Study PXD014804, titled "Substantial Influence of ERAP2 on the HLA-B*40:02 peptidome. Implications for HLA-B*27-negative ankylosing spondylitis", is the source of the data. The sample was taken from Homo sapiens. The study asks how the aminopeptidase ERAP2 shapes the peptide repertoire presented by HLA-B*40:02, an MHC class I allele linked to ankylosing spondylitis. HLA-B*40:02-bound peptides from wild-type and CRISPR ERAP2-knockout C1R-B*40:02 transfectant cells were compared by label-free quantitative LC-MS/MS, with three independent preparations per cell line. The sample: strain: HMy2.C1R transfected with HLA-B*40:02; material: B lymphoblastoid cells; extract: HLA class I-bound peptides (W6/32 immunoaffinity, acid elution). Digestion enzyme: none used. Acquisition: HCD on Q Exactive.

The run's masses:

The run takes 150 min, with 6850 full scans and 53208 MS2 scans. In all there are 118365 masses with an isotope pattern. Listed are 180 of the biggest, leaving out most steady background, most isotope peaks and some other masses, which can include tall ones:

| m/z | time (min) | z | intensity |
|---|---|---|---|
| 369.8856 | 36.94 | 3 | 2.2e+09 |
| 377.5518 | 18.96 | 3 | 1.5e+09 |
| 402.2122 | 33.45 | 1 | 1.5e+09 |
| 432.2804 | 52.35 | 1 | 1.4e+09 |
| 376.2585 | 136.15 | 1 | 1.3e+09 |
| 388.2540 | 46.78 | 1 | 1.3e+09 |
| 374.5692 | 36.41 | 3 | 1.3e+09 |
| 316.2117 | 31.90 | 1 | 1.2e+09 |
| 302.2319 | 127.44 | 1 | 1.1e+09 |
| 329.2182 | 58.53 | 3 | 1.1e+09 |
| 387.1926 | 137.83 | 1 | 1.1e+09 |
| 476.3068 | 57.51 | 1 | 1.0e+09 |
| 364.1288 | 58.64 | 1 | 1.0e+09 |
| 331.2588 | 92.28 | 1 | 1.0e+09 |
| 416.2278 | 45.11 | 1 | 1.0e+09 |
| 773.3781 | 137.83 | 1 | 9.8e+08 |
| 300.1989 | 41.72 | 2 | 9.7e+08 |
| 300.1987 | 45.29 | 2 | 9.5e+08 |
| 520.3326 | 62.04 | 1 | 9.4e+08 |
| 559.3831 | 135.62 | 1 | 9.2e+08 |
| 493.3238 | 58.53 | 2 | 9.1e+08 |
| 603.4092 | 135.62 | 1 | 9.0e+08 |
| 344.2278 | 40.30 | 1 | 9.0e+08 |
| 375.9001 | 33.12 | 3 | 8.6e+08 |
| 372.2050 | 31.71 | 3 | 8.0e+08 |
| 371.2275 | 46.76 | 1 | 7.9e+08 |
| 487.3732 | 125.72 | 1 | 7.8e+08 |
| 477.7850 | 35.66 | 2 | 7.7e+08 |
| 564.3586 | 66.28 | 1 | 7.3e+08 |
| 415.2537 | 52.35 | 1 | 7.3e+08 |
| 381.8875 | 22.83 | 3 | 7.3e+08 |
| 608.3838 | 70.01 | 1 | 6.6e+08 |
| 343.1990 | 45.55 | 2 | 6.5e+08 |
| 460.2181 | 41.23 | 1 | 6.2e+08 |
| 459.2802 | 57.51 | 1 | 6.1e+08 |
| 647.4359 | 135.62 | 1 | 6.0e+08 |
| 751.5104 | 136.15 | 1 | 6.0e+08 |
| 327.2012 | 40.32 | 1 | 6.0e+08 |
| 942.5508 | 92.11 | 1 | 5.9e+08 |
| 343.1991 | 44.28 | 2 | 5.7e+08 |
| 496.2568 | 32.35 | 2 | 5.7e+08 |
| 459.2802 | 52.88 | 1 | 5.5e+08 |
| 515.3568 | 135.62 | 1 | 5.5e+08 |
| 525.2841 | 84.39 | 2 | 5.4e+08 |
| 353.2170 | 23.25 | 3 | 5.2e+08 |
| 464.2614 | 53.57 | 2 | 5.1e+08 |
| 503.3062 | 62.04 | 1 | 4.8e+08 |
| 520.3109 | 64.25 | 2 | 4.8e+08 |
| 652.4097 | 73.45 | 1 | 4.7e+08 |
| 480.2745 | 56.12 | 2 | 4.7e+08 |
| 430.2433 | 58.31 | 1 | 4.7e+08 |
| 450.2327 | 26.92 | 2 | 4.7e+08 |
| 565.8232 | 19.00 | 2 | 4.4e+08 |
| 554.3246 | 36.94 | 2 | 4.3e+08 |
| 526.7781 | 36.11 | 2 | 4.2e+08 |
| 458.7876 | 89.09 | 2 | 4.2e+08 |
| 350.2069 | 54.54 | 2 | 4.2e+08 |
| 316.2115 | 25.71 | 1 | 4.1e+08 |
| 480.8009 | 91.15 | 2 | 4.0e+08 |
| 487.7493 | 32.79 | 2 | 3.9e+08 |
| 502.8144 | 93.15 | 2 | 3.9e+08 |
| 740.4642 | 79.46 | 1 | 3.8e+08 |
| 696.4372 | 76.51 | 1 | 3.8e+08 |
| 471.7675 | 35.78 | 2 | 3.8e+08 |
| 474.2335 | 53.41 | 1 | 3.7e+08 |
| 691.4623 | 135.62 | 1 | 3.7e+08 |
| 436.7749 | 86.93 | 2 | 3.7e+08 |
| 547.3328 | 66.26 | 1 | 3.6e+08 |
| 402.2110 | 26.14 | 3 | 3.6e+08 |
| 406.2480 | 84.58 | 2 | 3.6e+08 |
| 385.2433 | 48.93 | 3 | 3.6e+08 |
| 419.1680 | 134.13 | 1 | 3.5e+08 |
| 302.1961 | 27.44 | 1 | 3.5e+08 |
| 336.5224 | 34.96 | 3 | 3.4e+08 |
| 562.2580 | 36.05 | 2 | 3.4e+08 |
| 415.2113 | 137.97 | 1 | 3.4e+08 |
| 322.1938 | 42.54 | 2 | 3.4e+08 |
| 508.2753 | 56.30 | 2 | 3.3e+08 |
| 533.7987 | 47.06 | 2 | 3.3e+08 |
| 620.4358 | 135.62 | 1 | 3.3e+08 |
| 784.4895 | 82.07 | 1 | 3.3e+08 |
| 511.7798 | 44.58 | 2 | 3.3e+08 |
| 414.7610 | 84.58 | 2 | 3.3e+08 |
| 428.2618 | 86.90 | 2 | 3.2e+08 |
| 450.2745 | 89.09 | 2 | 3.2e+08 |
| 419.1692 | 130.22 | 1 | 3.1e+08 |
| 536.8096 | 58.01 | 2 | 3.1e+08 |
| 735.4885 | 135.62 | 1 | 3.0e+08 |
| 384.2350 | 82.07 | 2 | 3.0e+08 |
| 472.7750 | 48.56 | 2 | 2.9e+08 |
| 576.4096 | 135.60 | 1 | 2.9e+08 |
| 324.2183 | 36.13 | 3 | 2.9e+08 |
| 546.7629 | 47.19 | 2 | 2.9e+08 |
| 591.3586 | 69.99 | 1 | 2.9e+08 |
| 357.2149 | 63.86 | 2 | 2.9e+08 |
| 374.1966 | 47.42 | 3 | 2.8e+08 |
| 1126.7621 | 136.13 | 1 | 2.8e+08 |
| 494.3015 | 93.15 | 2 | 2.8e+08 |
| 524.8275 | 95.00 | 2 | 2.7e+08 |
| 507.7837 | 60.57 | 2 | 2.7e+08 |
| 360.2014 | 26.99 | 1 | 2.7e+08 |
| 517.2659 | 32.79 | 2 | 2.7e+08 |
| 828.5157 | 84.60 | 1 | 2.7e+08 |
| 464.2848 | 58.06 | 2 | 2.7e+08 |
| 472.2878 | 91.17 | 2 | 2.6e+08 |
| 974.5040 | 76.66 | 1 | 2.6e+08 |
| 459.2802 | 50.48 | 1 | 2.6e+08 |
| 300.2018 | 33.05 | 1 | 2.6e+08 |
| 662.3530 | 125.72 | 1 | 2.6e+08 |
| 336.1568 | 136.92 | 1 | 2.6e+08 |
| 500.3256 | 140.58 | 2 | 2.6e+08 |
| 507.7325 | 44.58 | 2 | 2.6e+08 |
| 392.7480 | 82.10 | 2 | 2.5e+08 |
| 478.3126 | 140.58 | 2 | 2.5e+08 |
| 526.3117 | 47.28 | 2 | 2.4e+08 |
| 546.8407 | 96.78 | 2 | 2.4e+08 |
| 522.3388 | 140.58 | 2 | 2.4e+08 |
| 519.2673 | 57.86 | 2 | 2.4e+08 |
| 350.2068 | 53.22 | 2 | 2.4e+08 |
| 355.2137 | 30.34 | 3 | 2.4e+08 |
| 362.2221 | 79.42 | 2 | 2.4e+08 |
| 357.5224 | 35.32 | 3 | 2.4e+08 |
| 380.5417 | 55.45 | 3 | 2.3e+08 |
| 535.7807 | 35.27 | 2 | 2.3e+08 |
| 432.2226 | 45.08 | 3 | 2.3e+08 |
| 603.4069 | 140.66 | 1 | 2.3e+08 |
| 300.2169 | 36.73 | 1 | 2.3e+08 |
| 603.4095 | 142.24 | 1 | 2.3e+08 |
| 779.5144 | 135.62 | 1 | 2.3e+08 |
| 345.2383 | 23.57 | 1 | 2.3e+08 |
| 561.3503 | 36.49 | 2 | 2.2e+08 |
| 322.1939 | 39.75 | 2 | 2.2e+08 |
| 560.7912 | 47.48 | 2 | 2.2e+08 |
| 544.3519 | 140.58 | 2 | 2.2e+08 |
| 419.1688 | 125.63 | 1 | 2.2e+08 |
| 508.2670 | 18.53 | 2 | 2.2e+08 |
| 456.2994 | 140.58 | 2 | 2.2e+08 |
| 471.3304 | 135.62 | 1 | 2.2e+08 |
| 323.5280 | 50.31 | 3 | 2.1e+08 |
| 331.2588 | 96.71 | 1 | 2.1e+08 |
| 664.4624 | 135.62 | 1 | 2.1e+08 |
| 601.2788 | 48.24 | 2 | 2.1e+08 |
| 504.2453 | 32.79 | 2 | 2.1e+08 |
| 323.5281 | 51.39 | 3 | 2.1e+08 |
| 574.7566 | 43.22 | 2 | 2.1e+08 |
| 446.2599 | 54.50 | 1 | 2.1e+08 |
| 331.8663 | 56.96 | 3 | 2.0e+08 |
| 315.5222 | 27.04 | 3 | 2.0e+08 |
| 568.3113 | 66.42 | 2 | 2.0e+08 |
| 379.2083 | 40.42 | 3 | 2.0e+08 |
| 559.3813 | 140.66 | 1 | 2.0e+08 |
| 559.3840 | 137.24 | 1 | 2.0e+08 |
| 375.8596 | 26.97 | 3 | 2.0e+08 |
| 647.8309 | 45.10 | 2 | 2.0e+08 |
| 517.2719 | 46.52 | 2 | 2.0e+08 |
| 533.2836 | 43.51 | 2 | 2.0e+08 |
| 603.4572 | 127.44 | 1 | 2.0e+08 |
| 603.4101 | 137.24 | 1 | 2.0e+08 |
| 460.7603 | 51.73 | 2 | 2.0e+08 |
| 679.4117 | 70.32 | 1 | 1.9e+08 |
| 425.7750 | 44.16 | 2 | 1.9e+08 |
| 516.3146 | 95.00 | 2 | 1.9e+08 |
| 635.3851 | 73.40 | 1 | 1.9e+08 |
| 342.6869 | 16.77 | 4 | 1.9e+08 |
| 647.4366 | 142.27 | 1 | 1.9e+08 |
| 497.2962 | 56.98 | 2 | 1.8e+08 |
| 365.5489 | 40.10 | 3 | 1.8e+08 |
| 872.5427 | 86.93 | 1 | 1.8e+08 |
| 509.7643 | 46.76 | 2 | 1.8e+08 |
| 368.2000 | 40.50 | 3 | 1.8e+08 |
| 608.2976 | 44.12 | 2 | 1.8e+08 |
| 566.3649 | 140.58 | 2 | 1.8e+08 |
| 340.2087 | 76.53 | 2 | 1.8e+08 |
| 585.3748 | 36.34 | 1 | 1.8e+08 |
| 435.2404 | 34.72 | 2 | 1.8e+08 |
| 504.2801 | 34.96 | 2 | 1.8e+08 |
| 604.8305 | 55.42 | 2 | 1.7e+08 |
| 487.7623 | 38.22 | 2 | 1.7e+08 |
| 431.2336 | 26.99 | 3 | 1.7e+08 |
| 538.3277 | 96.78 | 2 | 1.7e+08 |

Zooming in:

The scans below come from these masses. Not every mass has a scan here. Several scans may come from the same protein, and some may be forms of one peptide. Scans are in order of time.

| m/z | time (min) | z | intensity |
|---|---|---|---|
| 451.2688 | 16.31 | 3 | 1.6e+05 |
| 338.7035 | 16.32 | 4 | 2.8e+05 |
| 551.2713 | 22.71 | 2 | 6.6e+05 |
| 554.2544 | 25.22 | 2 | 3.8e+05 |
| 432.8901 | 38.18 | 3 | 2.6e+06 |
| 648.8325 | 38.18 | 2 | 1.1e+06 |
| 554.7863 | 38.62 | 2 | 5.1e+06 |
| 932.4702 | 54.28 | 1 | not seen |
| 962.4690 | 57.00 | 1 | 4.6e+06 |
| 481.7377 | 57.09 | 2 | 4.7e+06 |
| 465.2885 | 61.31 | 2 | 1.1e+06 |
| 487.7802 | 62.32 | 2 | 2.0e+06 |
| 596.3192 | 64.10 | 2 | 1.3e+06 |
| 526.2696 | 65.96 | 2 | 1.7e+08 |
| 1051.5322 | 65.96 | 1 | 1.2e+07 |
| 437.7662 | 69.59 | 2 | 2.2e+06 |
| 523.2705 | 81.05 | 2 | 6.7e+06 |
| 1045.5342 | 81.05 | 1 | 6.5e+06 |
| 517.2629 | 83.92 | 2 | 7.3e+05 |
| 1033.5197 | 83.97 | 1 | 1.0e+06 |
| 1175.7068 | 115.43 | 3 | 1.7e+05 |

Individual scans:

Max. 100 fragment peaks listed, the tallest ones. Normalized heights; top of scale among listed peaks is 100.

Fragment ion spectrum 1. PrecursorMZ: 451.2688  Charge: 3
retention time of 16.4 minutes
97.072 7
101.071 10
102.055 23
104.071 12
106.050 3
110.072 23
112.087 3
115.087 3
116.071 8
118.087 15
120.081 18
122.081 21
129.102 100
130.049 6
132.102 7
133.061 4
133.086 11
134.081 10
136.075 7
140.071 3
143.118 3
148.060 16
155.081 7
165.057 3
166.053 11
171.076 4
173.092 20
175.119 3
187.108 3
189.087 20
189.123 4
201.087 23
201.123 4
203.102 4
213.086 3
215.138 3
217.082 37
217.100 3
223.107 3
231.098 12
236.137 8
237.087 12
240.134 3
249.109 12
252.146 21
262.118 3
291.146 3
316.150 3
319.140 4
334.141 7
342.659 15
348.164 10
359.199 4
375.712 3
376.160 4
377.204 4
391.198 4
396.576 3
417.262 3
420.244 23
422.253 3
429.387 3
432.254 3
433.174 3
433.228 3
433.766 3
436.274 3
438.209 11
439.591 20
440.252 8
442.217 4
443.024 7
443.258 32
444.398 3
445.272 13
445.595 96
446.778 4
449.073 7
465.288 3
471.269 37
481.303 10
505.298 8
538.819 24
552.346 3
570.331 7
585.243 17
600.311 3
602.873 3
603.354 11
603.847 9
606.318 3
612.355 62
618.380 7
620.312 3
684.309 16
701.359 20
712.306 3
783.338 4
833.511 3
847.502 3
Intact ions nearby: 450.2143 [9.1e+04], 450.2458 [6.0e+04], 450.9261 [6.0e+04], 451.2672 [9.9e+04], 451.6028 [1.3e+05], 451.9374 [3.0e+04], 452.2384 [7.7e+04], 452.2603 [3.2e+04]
Peptide call: KFDKSKLKKTE [0.99]
What each peak is: 102.055 imm. E, 120.081 imm. F, 130.049 y1-H2O, 148.060 y1, 231.098 y2-H2O, 249.109 y2, 359.199 y3-H2O, 377.204 y3, 391.198 b3, 417.262 y7²⁺, 445.272 p-H2O³⁺, 445.595 p-NH3³⁺, 481.303 y8²⁺, 505.298 y4, 538.819 y9²⁺, 552.346 b9²⁺, 602.873 b10²⁺, 603.354 y10-H2O²⁺, 603.847 y10-NH3²⁺, 606.318 b5, 612.355 y10²⁺, 618.380 y5, 833.511 y7, 847.502 b7

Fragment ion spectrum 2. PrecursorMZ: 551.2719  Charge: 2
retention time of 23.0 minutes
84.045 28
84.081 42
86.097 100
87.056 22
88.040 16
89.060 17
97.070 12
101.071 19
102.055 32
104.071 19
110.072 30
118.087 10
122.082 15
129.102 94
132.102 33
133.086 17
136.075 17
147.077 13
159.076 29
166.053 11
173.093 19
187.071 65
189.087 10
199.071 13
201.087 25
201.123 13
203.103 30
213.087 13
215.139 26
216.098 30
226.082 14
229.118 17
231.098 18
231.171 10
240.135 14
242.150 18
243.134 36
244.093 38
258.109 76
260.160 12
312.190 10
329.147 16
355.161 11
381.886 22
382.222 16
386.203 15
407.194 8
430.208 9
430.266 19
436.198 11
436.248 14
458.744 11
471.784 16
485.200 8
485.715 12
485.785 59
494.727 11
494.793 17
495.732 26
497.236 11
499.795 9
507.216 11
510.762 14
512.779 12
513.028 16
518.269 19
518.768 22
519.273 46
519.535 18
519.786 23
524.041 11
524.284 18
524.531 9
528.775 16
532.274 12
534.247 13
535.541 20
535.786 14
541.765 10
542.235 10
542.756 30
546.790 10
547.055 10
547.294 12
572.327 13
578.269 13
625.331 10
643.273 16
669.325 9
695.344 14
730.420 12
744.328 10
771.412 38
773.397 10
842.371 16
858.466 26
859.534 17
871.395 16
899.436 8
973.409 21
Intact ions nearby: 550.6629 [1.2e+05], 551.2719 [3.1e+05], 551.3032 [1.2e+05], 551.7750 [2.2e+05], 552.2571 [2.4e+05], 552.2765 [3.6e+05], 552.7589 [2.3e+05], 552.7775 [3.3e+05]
Peptide call: NESKHVM[Oxidation]QL [0.95]
What each peak is: 84.045 imm. E-H2O, 84.081 imm. K-NH3, 86.097 imm. L/I, 87.056 a1, 101.071 imm. Q, 102.055 imm. E, 110.072 imm. H, 132.102 y1, 216.098 a2, 226.082 b2-H2O, 242.150 y2-H2O, 243.134 y2-NH3, 244.093 b2, 260.160 y2, 407.194 y3, 485.715 b8²⁺, 519.273 p-CH4SO²⁺, 542.756 p-NH3²⁺, 578.269 b5-H2O, 695.344 b6, 771.412 y6, 842.371 b7, 858.466 y7

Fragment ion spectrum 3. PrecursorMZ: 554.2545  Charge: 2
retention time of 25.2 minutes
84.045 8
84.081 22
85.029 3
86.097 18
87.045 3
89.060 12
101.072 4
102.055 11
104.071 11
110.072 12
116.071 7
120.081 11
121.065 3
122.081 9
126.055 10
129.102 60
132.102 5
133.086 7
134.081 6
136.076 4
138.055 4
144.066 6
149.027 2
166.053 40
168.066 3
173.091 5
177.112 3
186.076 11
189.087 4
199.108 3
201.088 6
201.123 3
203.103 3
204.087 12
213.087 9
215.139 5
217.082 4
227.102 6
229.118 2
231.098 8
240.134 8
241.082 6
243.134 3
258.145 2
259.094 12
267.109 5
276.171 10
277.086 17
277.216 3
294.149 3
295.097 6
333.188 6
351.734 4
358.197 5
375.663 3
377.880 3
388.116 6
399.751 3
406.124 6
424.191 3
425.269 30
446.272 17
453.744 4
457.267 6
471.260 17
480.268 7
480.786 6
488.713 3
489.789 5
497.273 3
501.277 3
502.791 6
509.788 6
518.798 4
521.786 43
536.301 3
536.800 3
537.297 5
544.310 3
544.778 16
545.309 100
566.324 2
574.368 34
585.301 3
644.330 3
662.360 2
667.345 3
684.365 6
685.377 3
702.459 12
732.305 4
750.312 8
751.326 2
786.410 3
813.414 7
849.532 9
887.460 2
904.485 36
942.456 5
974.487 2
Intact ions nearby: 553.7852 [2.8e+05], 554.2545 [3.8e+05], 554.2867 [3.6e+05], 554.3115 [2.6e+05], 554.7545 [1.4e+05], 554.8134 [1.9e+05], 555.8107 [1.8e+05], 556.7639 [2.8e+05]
Peptide call: KENVNVEEM[Oxidation] [0.90]
What each peak is: 84.045 imm. E-H2O, 84.081 imm. K-NH3, 102.055 imm. E, 166.053 y1, 231.098 y2-CH4SO, 240.134 b2-H2O, 258.145 b2, 277.086 y2-H2O, 295.097 y2, 471.260 b4, 585.301 b5, 667.345 b6-NH3, 684.365 b6, 813.414 b7, 942.456 b8
Likely co-fragmented peptide: EEFKKIRSA (2+), giving 259.094 b2, 333.188 y3, 446.272 y4, 574.368 y5, 702.459 y6, 849.532 y7

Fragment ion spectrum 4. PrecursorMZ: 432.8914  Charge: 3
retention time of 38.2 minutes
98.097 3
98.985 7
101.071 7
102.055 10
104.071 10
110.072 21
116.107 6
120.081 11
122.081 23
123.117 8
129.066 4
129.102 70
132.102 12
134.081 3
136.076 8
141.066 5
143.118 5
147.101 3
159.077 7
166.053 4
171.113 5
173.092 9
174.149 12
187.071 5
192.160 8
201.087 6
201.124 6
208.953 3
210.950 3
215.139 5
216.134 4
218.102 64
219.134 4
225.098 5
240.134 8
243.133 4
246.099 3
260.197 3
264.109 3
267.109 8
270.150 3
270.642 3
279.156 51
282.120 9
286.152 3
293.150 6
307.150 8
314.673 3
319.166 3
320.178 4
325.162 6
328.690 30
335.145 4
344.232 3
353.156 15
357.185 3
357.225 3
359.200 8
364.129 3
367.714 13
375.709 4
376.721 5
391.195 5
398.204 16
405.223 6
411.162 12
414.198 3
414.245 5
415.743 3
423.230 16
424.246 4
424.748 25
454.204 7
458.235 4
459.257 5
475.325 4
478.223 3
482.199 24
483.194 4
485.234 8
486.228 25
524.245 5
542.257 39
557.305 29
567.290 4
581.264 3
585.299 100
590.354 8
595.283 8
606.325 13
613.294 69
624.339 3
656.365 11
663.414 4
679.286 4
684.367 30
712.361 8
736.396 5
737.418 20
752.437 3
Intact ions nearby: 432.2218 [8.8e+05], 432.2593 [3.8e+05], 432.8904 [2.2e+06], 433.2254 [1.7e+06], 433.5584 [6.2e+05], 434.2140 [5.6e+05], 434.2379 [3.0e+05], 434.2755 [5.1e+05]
Peptide call: AEREVVAGSHEL [0.99]
What each peak is: 102.055 imm. E, 110.072 imm. H, 132.102 y1, 173.092 a2, 201.087 b2, 243.133 y2-H2O, 264.109 internal-GSH-H2O, 282.120 internal-GSH, 293.150 b5²⁺, 307.150 y6²⁺, 353.156 internal-AGSH, 357.185 b3, 398.204 y3, 411.162 internal-GSHE, 458.235 a4, 485.234 y4, 486.228 b4, 524.245 y5-H2O, 542.257 y5, 557.305 a5, 567.290 b5-H2O, 585.299 b5, 595.283 y6-H2O, 613.294 y6, 684.367 b6, 712.361 y7

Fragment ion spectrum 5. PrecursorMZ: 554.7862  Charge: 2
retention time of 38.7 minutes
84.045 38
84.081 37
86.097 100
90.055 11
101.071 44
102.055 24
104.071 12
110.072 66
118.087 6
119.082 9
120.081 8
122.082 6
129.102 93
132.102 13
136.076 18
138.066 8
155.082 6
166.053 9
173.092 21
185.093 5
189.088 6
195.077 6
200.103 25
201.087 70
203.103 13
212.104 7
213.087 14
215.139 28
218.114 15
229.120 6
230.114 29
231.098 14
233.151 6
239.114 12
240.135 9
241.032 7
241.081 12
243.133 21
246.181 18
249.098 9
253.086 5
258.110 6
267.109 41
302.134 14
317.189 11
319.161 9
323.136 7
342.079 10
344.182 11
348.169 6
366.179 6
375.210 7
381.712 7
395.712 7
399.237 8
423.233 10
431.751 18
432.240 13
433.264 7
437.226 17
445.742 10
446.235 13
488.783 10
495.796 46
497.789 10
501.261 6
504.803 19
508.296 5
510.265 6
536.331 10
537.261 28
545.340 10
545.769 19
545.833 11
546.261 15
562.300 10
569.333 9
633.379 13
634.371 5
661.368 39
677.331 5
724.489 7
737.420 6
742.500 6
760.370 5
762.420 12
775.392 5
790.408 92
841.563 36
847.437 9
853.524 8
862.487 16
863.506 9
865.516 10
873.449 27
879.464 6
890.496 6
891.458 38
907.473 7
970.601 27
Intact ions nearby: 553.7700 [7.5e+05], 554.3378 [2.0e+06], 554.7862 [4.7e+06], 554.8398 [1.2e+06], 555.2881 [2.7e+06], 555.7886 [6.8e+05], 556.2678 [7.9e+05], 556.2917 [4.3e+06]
Peptide call: LERYVETQA [0.99]
What each peak is: 84.045 imm. E-H2O, 86.097 imm. L/I, 90.055 y1, 101.071 imm. Q, 102.055 imm. E, 136.076 imm. Y, 200.103 y2-H2O, 201.087 y2-NH3, 215.139 a2, 218.114 y2, 243.133 b2, 302.134 y3-NH3, 319.161 y3, 395.712 b6²⁺, 399.237 b3, 437.226 b7-H2O²⁺, 446.235 b7²⁺, 501.261 b8-H2O²⁺, 510.265 b8²⁺, 562.300 b4, 661.368 b5, 762.420 a6, 790.408 b6, 873.449 b7-H2O, 891.458 b7

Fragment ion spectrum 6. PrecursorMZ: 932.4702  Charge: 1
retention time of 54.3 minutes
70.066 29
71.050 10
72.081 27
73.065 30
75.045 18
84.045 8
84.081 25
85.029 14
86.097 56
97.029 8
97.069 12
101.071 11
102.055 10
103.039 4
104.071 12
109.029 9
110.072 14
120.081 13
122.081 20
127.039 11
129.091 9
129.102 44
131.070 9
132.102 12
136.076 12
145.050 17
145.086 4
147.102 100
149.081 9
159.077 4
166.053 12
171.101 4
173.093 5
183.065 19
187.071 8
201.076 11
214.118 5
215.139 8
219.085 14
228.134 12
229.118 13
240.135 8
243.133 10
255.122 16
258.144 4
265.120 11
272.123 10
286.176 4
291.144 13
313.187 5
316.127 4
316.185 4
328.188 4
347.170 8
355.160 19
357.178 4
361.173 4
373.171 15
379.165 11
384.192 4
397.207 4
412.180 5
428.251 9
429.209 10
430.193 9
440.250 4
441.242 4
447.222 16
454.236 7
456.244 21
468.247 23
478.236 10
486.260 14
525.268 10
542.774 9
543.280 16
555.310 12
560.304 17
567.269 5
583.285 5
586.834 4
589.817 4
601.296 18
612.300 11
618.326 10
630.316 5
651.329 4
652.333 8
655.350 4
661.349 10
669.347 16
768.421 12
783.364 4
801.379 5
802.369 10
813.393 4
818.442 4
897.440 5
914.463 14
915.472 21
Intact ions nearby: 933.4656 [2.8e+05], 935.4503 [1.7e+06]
Peptide call: AEATLGSGNL [0.99]
What each peak is: 84.045 imm. E-H2O, 86.097 imm. L/I, 102.055 imm. E, 132.102 y1, 173.093 a2, 228.134 y2-H2O, 240.135 internal-LGS-H2O, 258.144 internal-LGS, 272.123 b3, 286.176 internal-ATL, 316.127 internal-GSGN, 373.171 b4, 429.209 y5-H2O, 430.193 y5-NH3, 447.222 y5, 468.247 b5-H2O, 486.260 b5, 525.268 b6-H2O, 543.280 b6, 560.304 y6, 612.300 b7-H2O, 630.316 b7, 661.349 y7, 783.364 b9-H2O, 801.379 b9, 914.463 p-H2O

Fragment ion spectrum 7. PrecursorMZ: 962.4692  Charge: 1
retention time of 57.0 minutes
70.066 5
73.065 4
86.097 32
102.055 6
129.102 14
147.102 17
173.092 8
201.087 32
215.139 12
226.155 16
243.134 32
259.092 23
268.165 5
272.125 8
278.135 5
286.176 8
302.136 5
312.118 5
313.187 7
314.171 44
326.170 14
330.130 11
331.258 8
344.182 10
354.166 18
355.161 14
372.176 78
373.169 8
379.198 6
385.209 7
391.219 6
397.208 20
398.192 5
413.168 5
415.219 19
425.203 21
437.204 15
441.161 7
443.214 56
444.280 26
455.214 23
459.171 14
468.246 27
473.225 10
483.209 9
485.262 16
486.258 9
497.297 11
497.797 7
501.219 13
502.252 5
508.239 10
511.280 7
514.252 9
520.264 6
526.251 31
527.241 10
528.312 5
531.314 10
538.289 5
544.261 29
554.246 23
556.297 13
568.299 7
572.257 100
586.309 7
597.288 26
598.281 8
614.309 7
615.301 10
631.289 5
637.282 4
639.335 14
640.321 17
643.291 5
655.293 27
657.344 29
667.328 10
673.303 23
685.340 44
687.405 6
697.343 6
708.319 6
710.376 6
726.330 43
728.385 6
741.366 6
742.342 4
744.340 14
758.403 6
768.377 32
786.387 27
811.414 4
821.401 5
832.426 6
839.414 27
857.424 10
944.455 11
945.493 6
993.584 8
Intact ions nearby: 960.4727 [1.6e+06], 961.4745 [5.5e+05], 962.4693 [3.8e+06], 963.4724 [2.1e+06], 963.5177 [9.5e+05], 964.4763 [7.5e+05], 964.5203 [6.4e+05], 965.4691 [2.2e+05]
Peptide call: AEIEELTAS [0.85]; else EEIAETLAS [0.10]
What each peak is under the best match: 86.097 imm. L/I, 102.055 imm. E, 173.092 a2, 201.087 b2, 278.135 y3, 286.176 a3, 314.171 b3, 326.170 internal-ELT-H2O, 344.182 internal-ELT, 354.166 internal-EIE-H2O, 372.176 internal-EIE, 391.219 y4, 415.219 a4, 425.203 b4-H2O, 443.214 b4, 473.225 internal-EELT, 485.262 internal-IEEL, 501.219 internal-EIEE, 502.252 y5-H2O, 520.264 y5, 544.261 a5, 554.246 b5-H2O, 572.257 b5, 631.289 y6-H2O, 657.344 a6, 667.328 b6-H2O, 685.340 b6, 768.377 b7-H2O, 786.387 b7, 839.414 b8-H2O, 857.424 b8, 944.455 p-H2O

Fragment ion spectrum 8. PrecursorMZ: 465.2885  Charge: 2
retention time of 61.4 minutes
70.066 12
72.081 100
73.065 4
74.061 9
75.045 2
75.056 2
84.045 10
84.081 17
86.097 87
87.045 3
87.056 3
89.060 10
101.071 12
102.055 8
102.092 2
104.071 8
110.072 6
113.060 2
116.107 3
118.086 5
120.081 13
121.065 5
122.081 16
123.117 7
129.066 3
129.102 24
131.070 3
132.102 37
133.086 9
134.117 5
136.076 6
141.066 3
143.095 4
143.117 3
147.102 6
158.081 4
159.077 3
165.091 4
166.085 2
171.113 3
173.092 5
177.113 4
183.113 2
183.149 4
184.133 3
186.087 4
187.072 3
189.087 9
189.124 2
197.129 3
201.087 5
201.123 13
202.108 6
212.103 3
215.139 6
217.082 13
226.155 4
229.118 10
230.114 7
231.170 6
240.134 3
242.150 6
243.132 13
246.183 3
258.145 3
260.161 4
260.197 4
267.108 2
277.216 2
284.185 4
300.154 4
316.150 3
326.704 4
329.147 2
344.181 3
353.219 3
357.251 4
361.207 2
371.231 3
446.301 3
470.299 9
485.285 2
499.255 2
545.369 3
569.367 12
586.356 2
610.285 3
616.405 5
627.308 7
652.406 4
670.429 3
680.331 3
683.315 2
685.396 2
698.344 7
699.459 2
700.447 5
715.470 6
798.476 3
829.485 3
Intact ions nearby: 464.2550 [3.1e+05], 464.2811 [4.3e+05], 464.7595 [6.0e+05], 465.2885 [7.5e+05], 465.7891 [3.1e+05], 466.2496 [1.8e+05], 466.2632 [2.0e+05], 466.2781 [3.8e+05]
Peptide call: KELVVTQL [0.99]
What each peak is: 72.081 imm. V, 74.061 imm. T, 84.045 imm. E-H2O, 84.081 imm. K-NH3, 86.097 imm. L/I, 101.071 imm. Q, 102.055 imm. E, 132.102 y1, 240.134 b2-H2O, 242.150 y2-H2O, 243.132 y2-NH3, 258.145 b2, 260.161 y2, 326.704 b6-H2O²⁺, 344.181 y3-NH3, 353.219 b3-H2O, 361.207 y3, 371.231 b3, 470.299 b4, 569.367 b5, 652.406 b6-H2O, 798.476 b7

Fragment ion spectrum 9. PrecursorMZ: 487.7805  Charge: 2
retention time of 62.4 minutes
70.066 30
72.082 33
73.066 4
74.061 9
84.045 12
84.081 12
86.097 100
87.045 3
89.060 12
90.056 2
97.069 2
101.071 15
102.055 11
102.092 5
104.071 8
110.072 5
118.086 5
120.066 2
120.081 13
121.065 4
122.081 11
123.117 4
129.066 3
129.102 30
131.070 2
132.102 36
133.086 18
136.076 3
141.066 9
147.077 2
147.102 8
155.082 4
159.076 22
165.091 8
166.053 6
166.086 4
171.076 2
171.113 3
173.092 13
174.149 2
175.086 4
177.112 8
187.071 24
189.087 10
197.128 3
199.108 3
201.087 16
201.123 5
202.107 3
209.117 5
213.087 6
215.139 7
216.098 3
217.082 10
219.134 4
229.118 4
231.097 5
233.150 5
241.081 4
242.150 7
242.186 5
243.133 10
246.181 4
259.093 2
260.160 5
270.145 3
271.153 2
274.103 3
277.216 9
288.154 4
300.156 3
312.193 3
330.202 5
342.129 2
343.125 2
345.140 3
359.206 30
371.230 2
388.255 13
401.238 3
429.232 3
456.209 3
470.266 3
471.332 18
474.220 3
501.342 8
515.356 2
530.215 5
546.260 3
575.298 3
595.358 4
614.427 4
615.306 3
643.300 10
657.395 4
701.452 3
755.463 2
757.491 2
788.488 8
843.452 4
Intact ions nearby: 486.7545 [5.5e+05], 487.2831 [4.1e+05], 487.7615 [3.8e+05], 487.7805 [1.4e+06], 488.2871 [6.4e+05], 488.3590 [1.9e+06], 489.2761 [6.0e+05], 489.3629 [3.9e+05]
Peptide call: GESSLIKQL [0.99]
What each peak is: 84.045 imm. E-H2O, 84.081 imm. K-NH3, 86.097 imm. L/I, 101.071 imm. Q, 102.055 imm. E, 132.102 y1, 159.076 a2, 187.071 b2, 242.150 y2-H2O, 243.133 y2-NH3, 260.160 y2, 270.145 internal-SSL-H2O, 274.103 b3, 288.154 internal-SSL, 343.125 b4-H2O, 371.230 y3-NH3, 388.255 y3, 401.238 internal-SSLI, 456.209 b5-H2O, 474.220 b5, 501.342 y4, 614.427 y5, 701.452 y6, 788.488 y7, 843.452 b8

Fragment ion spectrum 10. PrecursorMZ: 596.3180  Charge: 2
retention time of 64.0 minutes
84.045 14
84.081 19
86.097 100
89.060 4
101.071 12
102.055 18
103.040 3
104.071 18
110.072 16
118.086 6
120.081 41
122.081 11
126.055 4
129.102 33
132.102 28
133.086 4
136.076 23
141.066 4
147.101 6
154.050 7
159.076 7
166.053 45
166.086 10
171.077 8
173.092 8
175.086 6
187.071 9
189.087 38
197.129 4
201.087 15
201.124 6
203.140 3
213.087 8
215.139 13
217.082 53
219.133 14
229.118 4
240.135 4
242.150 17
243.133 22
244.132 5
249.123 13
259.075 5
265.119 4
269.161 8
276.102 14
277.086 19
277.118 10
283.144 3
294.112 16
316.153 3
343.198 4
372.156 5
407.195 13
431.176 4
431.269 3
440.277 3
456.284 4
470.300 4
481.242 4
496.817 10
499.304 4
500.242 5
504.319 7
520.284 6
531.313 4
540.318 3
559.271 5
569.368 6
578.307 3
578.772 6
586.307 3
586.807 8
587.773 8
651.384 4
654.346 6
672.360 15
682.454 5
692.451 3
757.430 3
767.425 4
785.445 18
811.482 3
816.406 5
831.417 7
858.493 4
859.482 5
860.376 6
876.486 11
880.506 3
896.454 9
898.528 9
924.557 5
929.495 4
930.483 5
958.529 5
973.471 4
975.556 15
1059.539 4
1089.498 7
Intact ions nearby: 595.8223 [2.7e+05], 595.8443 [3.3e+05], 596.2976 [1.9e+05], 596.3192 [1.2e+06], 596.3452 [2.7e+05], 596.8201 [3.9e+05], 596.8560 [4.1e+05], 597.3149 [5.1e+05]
Peptide call: SEVDKIILQM[Oxidation] [0.99]
What each peak is: 84.045 imm. E-H2O, 84.081 imm. K-NH3, 86.097 imm. L/I, 101.071 imm. Q, 102.055 imm. E, 166.053 y1, 189.087 a2, 217.082 b2, 276.102 y2-H2O, 277.086 y2-NH3, 294.112 y2, 316.153 b3, 343.198 y3-CH4SO, 407.195 y3, 431.176 b4, 456.284 y4-CH4SO, 470.300 internal-DKII, 520.284 y4, 559.271 b5, 569.368 y5-CH4SO, 654.346 b6-H2O, 672.360 b6, 767.425 b7-H2O, 785.445 b7, 876.486 y7, 880.506 b8-H2O, 898.528 b8, 958.529 y8-NH3, 975.556 y8

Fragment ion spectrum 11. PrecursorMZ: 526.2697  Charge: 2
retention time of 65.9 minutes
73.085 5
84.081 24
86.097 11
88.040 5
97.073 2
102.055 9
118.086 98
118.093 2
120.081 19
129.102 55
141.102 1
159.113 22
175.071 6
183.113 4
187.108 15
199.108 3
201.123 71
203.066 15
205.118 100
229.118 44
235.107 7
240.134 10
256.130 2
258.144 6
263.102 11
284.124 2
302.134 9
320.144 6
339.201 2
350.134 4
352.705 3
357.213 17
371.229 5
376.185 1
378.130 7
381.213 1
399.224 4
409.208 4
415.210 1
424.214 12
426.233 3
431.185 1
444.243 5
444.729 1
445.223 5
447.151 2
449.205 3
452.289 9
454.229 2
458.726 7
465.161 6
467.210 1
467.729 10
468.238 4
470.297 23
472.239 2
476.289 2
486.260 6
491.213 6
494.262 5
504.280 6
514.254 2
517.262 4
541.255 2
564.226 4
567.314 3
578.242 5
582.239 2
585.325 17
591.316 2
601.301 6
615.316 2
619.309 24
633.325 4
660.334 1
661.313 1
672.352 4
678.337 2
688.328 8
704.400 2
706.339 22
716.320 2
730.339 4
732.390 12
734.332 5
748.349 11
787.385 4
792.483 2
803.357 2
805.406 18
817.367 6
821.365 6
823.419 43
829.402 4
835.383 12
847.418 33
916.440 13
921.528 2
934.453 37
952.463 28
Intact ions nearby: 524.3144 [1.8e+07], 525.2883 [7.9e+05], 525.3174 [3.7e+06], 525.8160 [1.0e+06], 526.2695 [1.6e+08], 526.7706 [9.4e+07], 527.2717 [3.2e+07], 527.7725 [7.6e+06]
Peptide call: VEKIDFDSV [0.99]
What each peak is: 84.081 imm. K-NH3, 86.097 imm. L/I, 88.040 imm. D, 102.055 imm. E, 118.086 y1, 120.081 imm. F, 175.071 internal-DS-CO, 187.108 y2-H2O, 201.123 a2, 203.066 internal-DS, 205.118 y2, 229.118 b2, 235.107 internal-DF-CO, 240.134 internal-EK-H2O, 258.144 internal-EK, 263.102 internal-DF, 302.134 y3-H2O, 320.144 y3, 339.201 b3-H2O, 350.134 internal-FDS, 357.213 b3, 371.229 internal-EKI, 376.185 internal-IDF, 378.130 internal-DFD, 415.210 b7-H2O²⁺, 424.214 b7²⁺, 449.205 y4-H2O, 452.289 b4-H2O, 458.726 b8-H2O²⁺, 465.161 internal-DFDS, 467.210 y4, 467.729 b8²⁺, 470.297 b4, 491.213 internal-IDFD, 504.280 internal-KIDF, 517.262 p-H2O²⁺, 564.226 y5-H2O, 567.314 b5-H2O, 582.239 y5, 585.325 b5, 704.400 a6, 732.390 b6, 805.406 y7-H2O, 823.419 y7, 829.402 b7-H2O, 847.418 b7, 916.440 b8-H2O, 934.453 b8, 952.463 y8

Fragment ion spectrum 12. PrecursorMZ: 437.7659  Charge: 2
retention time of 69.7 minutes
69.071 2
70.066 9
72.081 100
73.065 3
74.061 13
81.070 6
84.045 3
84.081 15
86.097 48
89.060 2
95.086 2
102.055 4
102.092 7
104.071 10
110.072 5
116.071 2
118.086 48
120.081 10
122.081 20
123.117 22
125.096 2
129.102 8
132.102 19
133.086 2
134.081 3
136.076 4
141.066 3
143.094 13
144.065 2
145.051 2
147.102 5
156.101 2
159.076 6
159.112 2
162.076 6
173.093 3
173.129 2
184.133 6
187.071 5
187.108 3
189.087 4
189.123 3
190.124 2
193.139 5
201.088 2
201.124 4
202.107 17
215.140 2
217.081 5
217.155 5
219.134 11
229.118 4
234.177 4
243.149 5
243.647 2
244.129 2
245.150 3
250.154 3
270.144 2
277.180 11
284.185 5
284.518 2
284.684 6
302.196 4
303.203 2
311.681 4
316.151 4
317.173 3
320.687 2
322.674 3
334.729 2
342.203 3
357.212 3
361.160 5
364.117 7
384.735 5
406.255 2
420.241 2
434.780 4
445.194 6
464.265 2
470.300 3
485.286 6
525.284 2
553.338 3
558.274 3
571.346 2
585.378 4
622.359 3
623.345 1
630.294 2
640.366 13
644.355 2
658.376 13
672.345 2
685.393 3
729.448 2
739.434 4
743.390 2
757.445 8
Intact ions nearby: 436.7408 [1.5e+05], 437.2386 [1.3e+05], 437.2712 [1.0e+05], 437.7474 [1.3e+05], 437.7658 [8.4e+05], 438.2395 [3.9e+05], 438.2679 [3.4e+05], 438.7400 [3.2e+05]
Peptide call: DLLKTSVV [0.50]; else KDILTSVV [0.40]
What each peak is under the best match: 72.081 imm. V, 74.061 imm. T, 84.081 imm. K-NH3, 86.097 imm. L/I, 118.086 y1, 201.124 a2, 217.155 y2, 229.118 b2, 320.687 b6-H2O²⁺, 342.203 b3, 470.300 b4, 553.338 b5-H2O, 571.346 b5, 640.366 b6-H2O, 658.376 b6, 729.448 a7, 739.434 b7-H2O, 757.445 b7

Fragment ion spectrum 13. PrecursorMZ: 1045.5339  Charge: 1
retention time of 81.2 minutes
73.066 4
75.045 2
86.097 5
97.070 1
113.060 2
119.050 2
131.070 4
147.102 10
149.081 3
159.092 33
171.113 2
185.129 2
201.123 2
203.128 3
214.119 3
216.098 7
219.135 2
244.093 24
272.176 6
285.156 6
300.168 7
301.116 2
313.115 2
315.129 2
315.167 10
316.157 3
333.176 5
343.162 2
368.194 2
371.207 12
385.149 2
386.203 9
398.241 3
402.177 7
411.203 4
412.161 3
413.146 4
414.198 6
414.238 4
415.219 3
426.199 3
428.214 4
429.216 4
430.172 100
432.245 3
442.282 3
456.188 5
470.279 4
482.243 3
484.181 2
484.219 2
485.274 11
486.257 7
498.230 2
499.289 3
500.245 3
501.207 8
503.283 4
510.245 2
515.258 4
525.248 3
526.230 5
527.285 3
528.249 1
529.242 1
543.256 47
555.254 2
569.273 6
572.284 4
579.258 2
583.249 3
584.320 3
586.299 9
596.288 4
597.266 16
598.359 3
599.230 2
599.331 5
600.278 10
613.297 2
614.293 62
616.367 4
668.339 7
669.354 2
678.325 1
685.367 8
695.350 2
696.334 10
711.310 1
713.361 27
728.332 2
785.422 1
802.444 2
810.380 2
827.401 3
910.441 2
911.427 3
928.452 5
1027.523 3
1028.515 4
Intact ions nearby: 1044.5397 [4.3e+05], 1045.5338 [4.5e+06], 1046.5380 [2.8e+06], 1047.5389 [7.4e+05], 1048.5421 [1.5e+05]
Peptide call: NEWIAVNTV [0.99]
What each peak is: 86.097 imm. L/I, 159.092 imm. W, 171.113 internal-AV, 185.129 internal-IA, 201.123 y2-H2O, 214.119 internal-VN, 216.098 a2, 219.135 y2, 244.093 b2, 272.176 internal-WI-CO, 285.156 internal-AVN, 300.168 internal-WI, 315.167 y3-H2O, 333.176 y3, 371.207 internal-WIA, 386.203 internal-AVNT, 398.241 internal-IAVN, 402.177 a3, 411.203 internal-EWI-H2O, 414.238 y4-H2O, 415.219 y4-NH3, 429.216 internal-EWI, 430.172 b3, 432.245 y4, 470.279 internal-WIAV, 485.274 y5-H2O, 486.257 y5-NH3, 503.283 y5, 515.258 a4, 525.248 b4-H2O, 526.230 b4-NH3, 543.256 b4, 586.299 a5, 596.288 b5-H2O, 597.266 b5-NH3, 598.359 y6-H2O, 614.293 b5, 616.367 y6, 685.367 a6, 695.350 b6-H2O, 696.334 b6-NH3, 713.361 b6, 785.422 y7-NH3, 802.444 y7, 810.380 b7-NH3, 827.401 b7, 910.441 b8-H2O, 911.427 b8-NH3, 928.452 b8, 1027.523 p-H2O

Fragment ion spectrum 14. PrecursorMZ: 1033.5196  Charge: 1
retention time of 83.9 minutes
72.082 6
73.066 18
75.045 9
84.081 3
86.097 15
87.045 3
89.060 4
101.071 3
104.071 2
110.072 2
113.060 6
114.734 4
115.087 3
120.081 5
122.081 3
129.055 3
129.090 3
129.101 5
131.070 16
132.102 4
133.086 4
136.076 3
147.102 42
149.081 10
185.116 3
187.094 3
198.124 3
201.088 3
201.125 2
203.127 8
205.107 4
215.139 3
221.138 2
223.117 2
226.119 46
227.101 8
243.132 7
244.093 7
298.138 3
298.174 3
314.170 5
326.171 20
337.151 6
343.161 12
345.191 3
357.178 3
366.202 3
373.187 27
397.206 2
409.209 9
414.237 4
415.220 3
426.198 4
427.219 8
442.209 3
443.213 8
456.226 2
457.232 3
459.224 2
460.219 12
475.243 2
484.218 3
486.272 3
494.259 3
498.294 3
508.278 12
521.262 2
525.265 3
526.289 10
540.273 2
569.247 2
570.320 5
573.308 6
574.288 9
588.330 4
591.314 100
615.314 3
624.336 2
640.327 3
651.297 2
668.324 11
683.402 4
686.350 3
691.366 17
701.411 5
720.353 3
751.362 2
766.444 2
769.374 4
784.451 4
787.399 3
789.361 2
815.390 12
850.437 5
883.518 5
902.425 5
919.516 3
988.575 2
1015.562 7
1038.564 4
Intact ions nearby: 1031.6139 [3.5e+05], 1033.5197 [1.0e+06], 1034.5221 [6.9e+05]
Peptide call: LEAEPQFSL [0.99]
What each peak is: 86.097 imm. L/I, 101.071 imm. Q, 120.081 imm. F, 132.102 y1, 201.125 y2-H2O, 215.139 a2, 243.132 b2, 298.138 internal-AEP, 314.170 b3, 366.202 y3, 373.187 internal-PQF, 415.220 a4, 426.198 internal-AEPQ, 443.213 b4, 460.219 internal-PQFS, 494.259 y4, 540.273 b5, 573.308 y5-H2O, 574.288 y5-NH3, 591.314 y5, 640.327 a6, 651.297 b6-NH3, 668.324 b6, 720.353 y6, 787.399 a7, 815.390 b7, 902.425 b8

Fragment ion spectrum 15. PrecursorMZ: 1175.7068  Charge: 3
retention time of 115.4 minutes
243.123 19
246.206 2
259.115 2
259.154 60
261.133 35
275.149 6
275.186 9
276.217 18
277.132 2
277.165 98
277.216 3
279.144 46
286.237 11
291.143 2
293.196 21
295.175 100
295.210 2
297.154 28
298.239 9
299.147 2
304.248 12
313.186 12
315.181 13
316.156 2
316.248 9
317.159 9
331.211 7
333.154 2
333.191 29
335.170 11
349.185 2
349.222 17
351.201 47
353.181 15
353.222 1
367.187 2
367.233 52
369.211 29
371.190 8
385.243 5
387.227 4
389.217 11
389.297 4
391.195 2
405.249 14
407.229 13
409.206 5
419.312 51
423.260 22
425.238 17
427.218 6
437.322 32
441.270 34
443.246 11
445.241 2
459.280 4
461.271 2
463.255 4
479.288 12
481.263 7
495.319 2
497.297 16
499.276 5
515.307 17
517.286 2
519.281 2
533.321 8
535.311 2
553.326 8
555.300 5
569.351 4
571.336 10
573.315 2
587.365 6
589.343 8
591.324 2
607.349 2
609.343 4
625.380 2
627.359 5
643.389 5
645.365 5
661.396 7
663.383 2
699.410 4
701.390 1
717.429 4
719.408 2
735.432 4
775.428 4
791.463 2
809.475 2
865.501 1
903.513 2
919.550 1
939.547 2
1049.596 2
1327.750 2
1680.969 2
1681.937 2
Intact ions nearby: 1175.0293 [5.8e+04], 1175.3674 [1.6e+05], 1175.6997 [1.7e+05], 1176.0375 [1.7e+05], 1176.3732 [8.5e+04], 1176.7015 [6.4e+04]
Peptide call: no confident match

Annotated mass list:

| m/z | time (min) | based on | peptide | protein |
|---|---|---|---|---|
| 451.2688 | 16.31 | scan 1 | KFDKSKLKKTE | TMSB4X (or a close relative) |
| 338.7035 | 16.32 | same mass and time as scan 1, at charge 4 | KFDKSKLKKTE | TMSB4X (or a close relative) |
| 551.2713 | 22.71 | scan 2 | NESKHVM[Oxidation]QL | ARID2 |
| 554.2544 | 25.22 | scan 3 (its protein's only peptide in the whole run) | KENVNVEEM[Oxidation] | RAB35 (rests on one peptide) |
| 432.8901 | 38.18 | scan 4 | AEREVVAGSHEL | SPTBN1 |
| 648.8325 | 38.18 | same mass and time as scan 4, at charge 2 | AEREVVAGSHEL | SPTBN1 |
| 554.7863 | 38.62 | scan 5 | LERYVETQA | EIF3K |
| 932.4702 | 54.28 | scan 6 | AEATLGSGNL | MOB1A (or a close relative) |
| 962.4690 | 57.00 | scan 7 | AEIEELTAS | PRELID3B |
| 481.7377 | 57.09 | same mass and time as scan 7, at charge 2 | AEIEELTAS | PRELID3B |
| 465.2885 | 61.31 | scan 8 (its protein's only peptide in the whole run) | KELVVTQL | PFKP (rests on one peptide) |
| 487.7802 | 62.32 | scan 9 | GESSLIKQL | ARID2 |
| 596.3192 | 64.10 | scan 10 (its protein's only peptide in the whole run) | SEVDKIILQM[Oxidation] | DGKA (rests on one peptide) |
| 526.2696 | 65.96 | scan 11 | VEKIDFDSV | EIF3K |
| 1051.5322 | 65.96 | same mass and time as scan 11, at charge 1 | VEKIDFDSV | EIF3K |
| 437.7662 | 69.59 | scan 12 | DLLKTSVV (only a guess) | - |
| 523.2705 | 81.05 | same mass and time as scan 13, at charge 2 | NEWIAVNTV | MOB1A |
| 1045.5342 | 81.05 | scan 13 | NEWIAVNTV | MOB1A |
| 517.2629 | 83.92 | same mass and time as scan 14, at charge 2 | LEAEPQFSL | METTL13 |
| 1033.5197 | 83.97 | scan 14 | LEAEPQFSL | METTL13 |
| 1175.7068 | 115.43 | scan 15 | unknown | - |

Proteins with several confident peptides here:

- Scans 2 and 9: 2 peptides of AT-rich interactive domain-containing protein 2 (ARID2, Q68CP9). These scans cover residues 185-193 and 1055-1063 of its 1835 residues.
- Scans 5 and 11: 2 peptides of Eukaryotic translation initiation factor 3 subunit K (EIF3K, Q9UBQ5). These scans cover residues 29-37 and 202-210 of its 218 residues.
- Scans 6 and 13: 2 peptides of MOB kinase activator 1A (MOB1A, Q9H8S9). These scans cover residues 32-41 and 54-62 of its 216 residues. 1 of the peptides could also come from a close relative.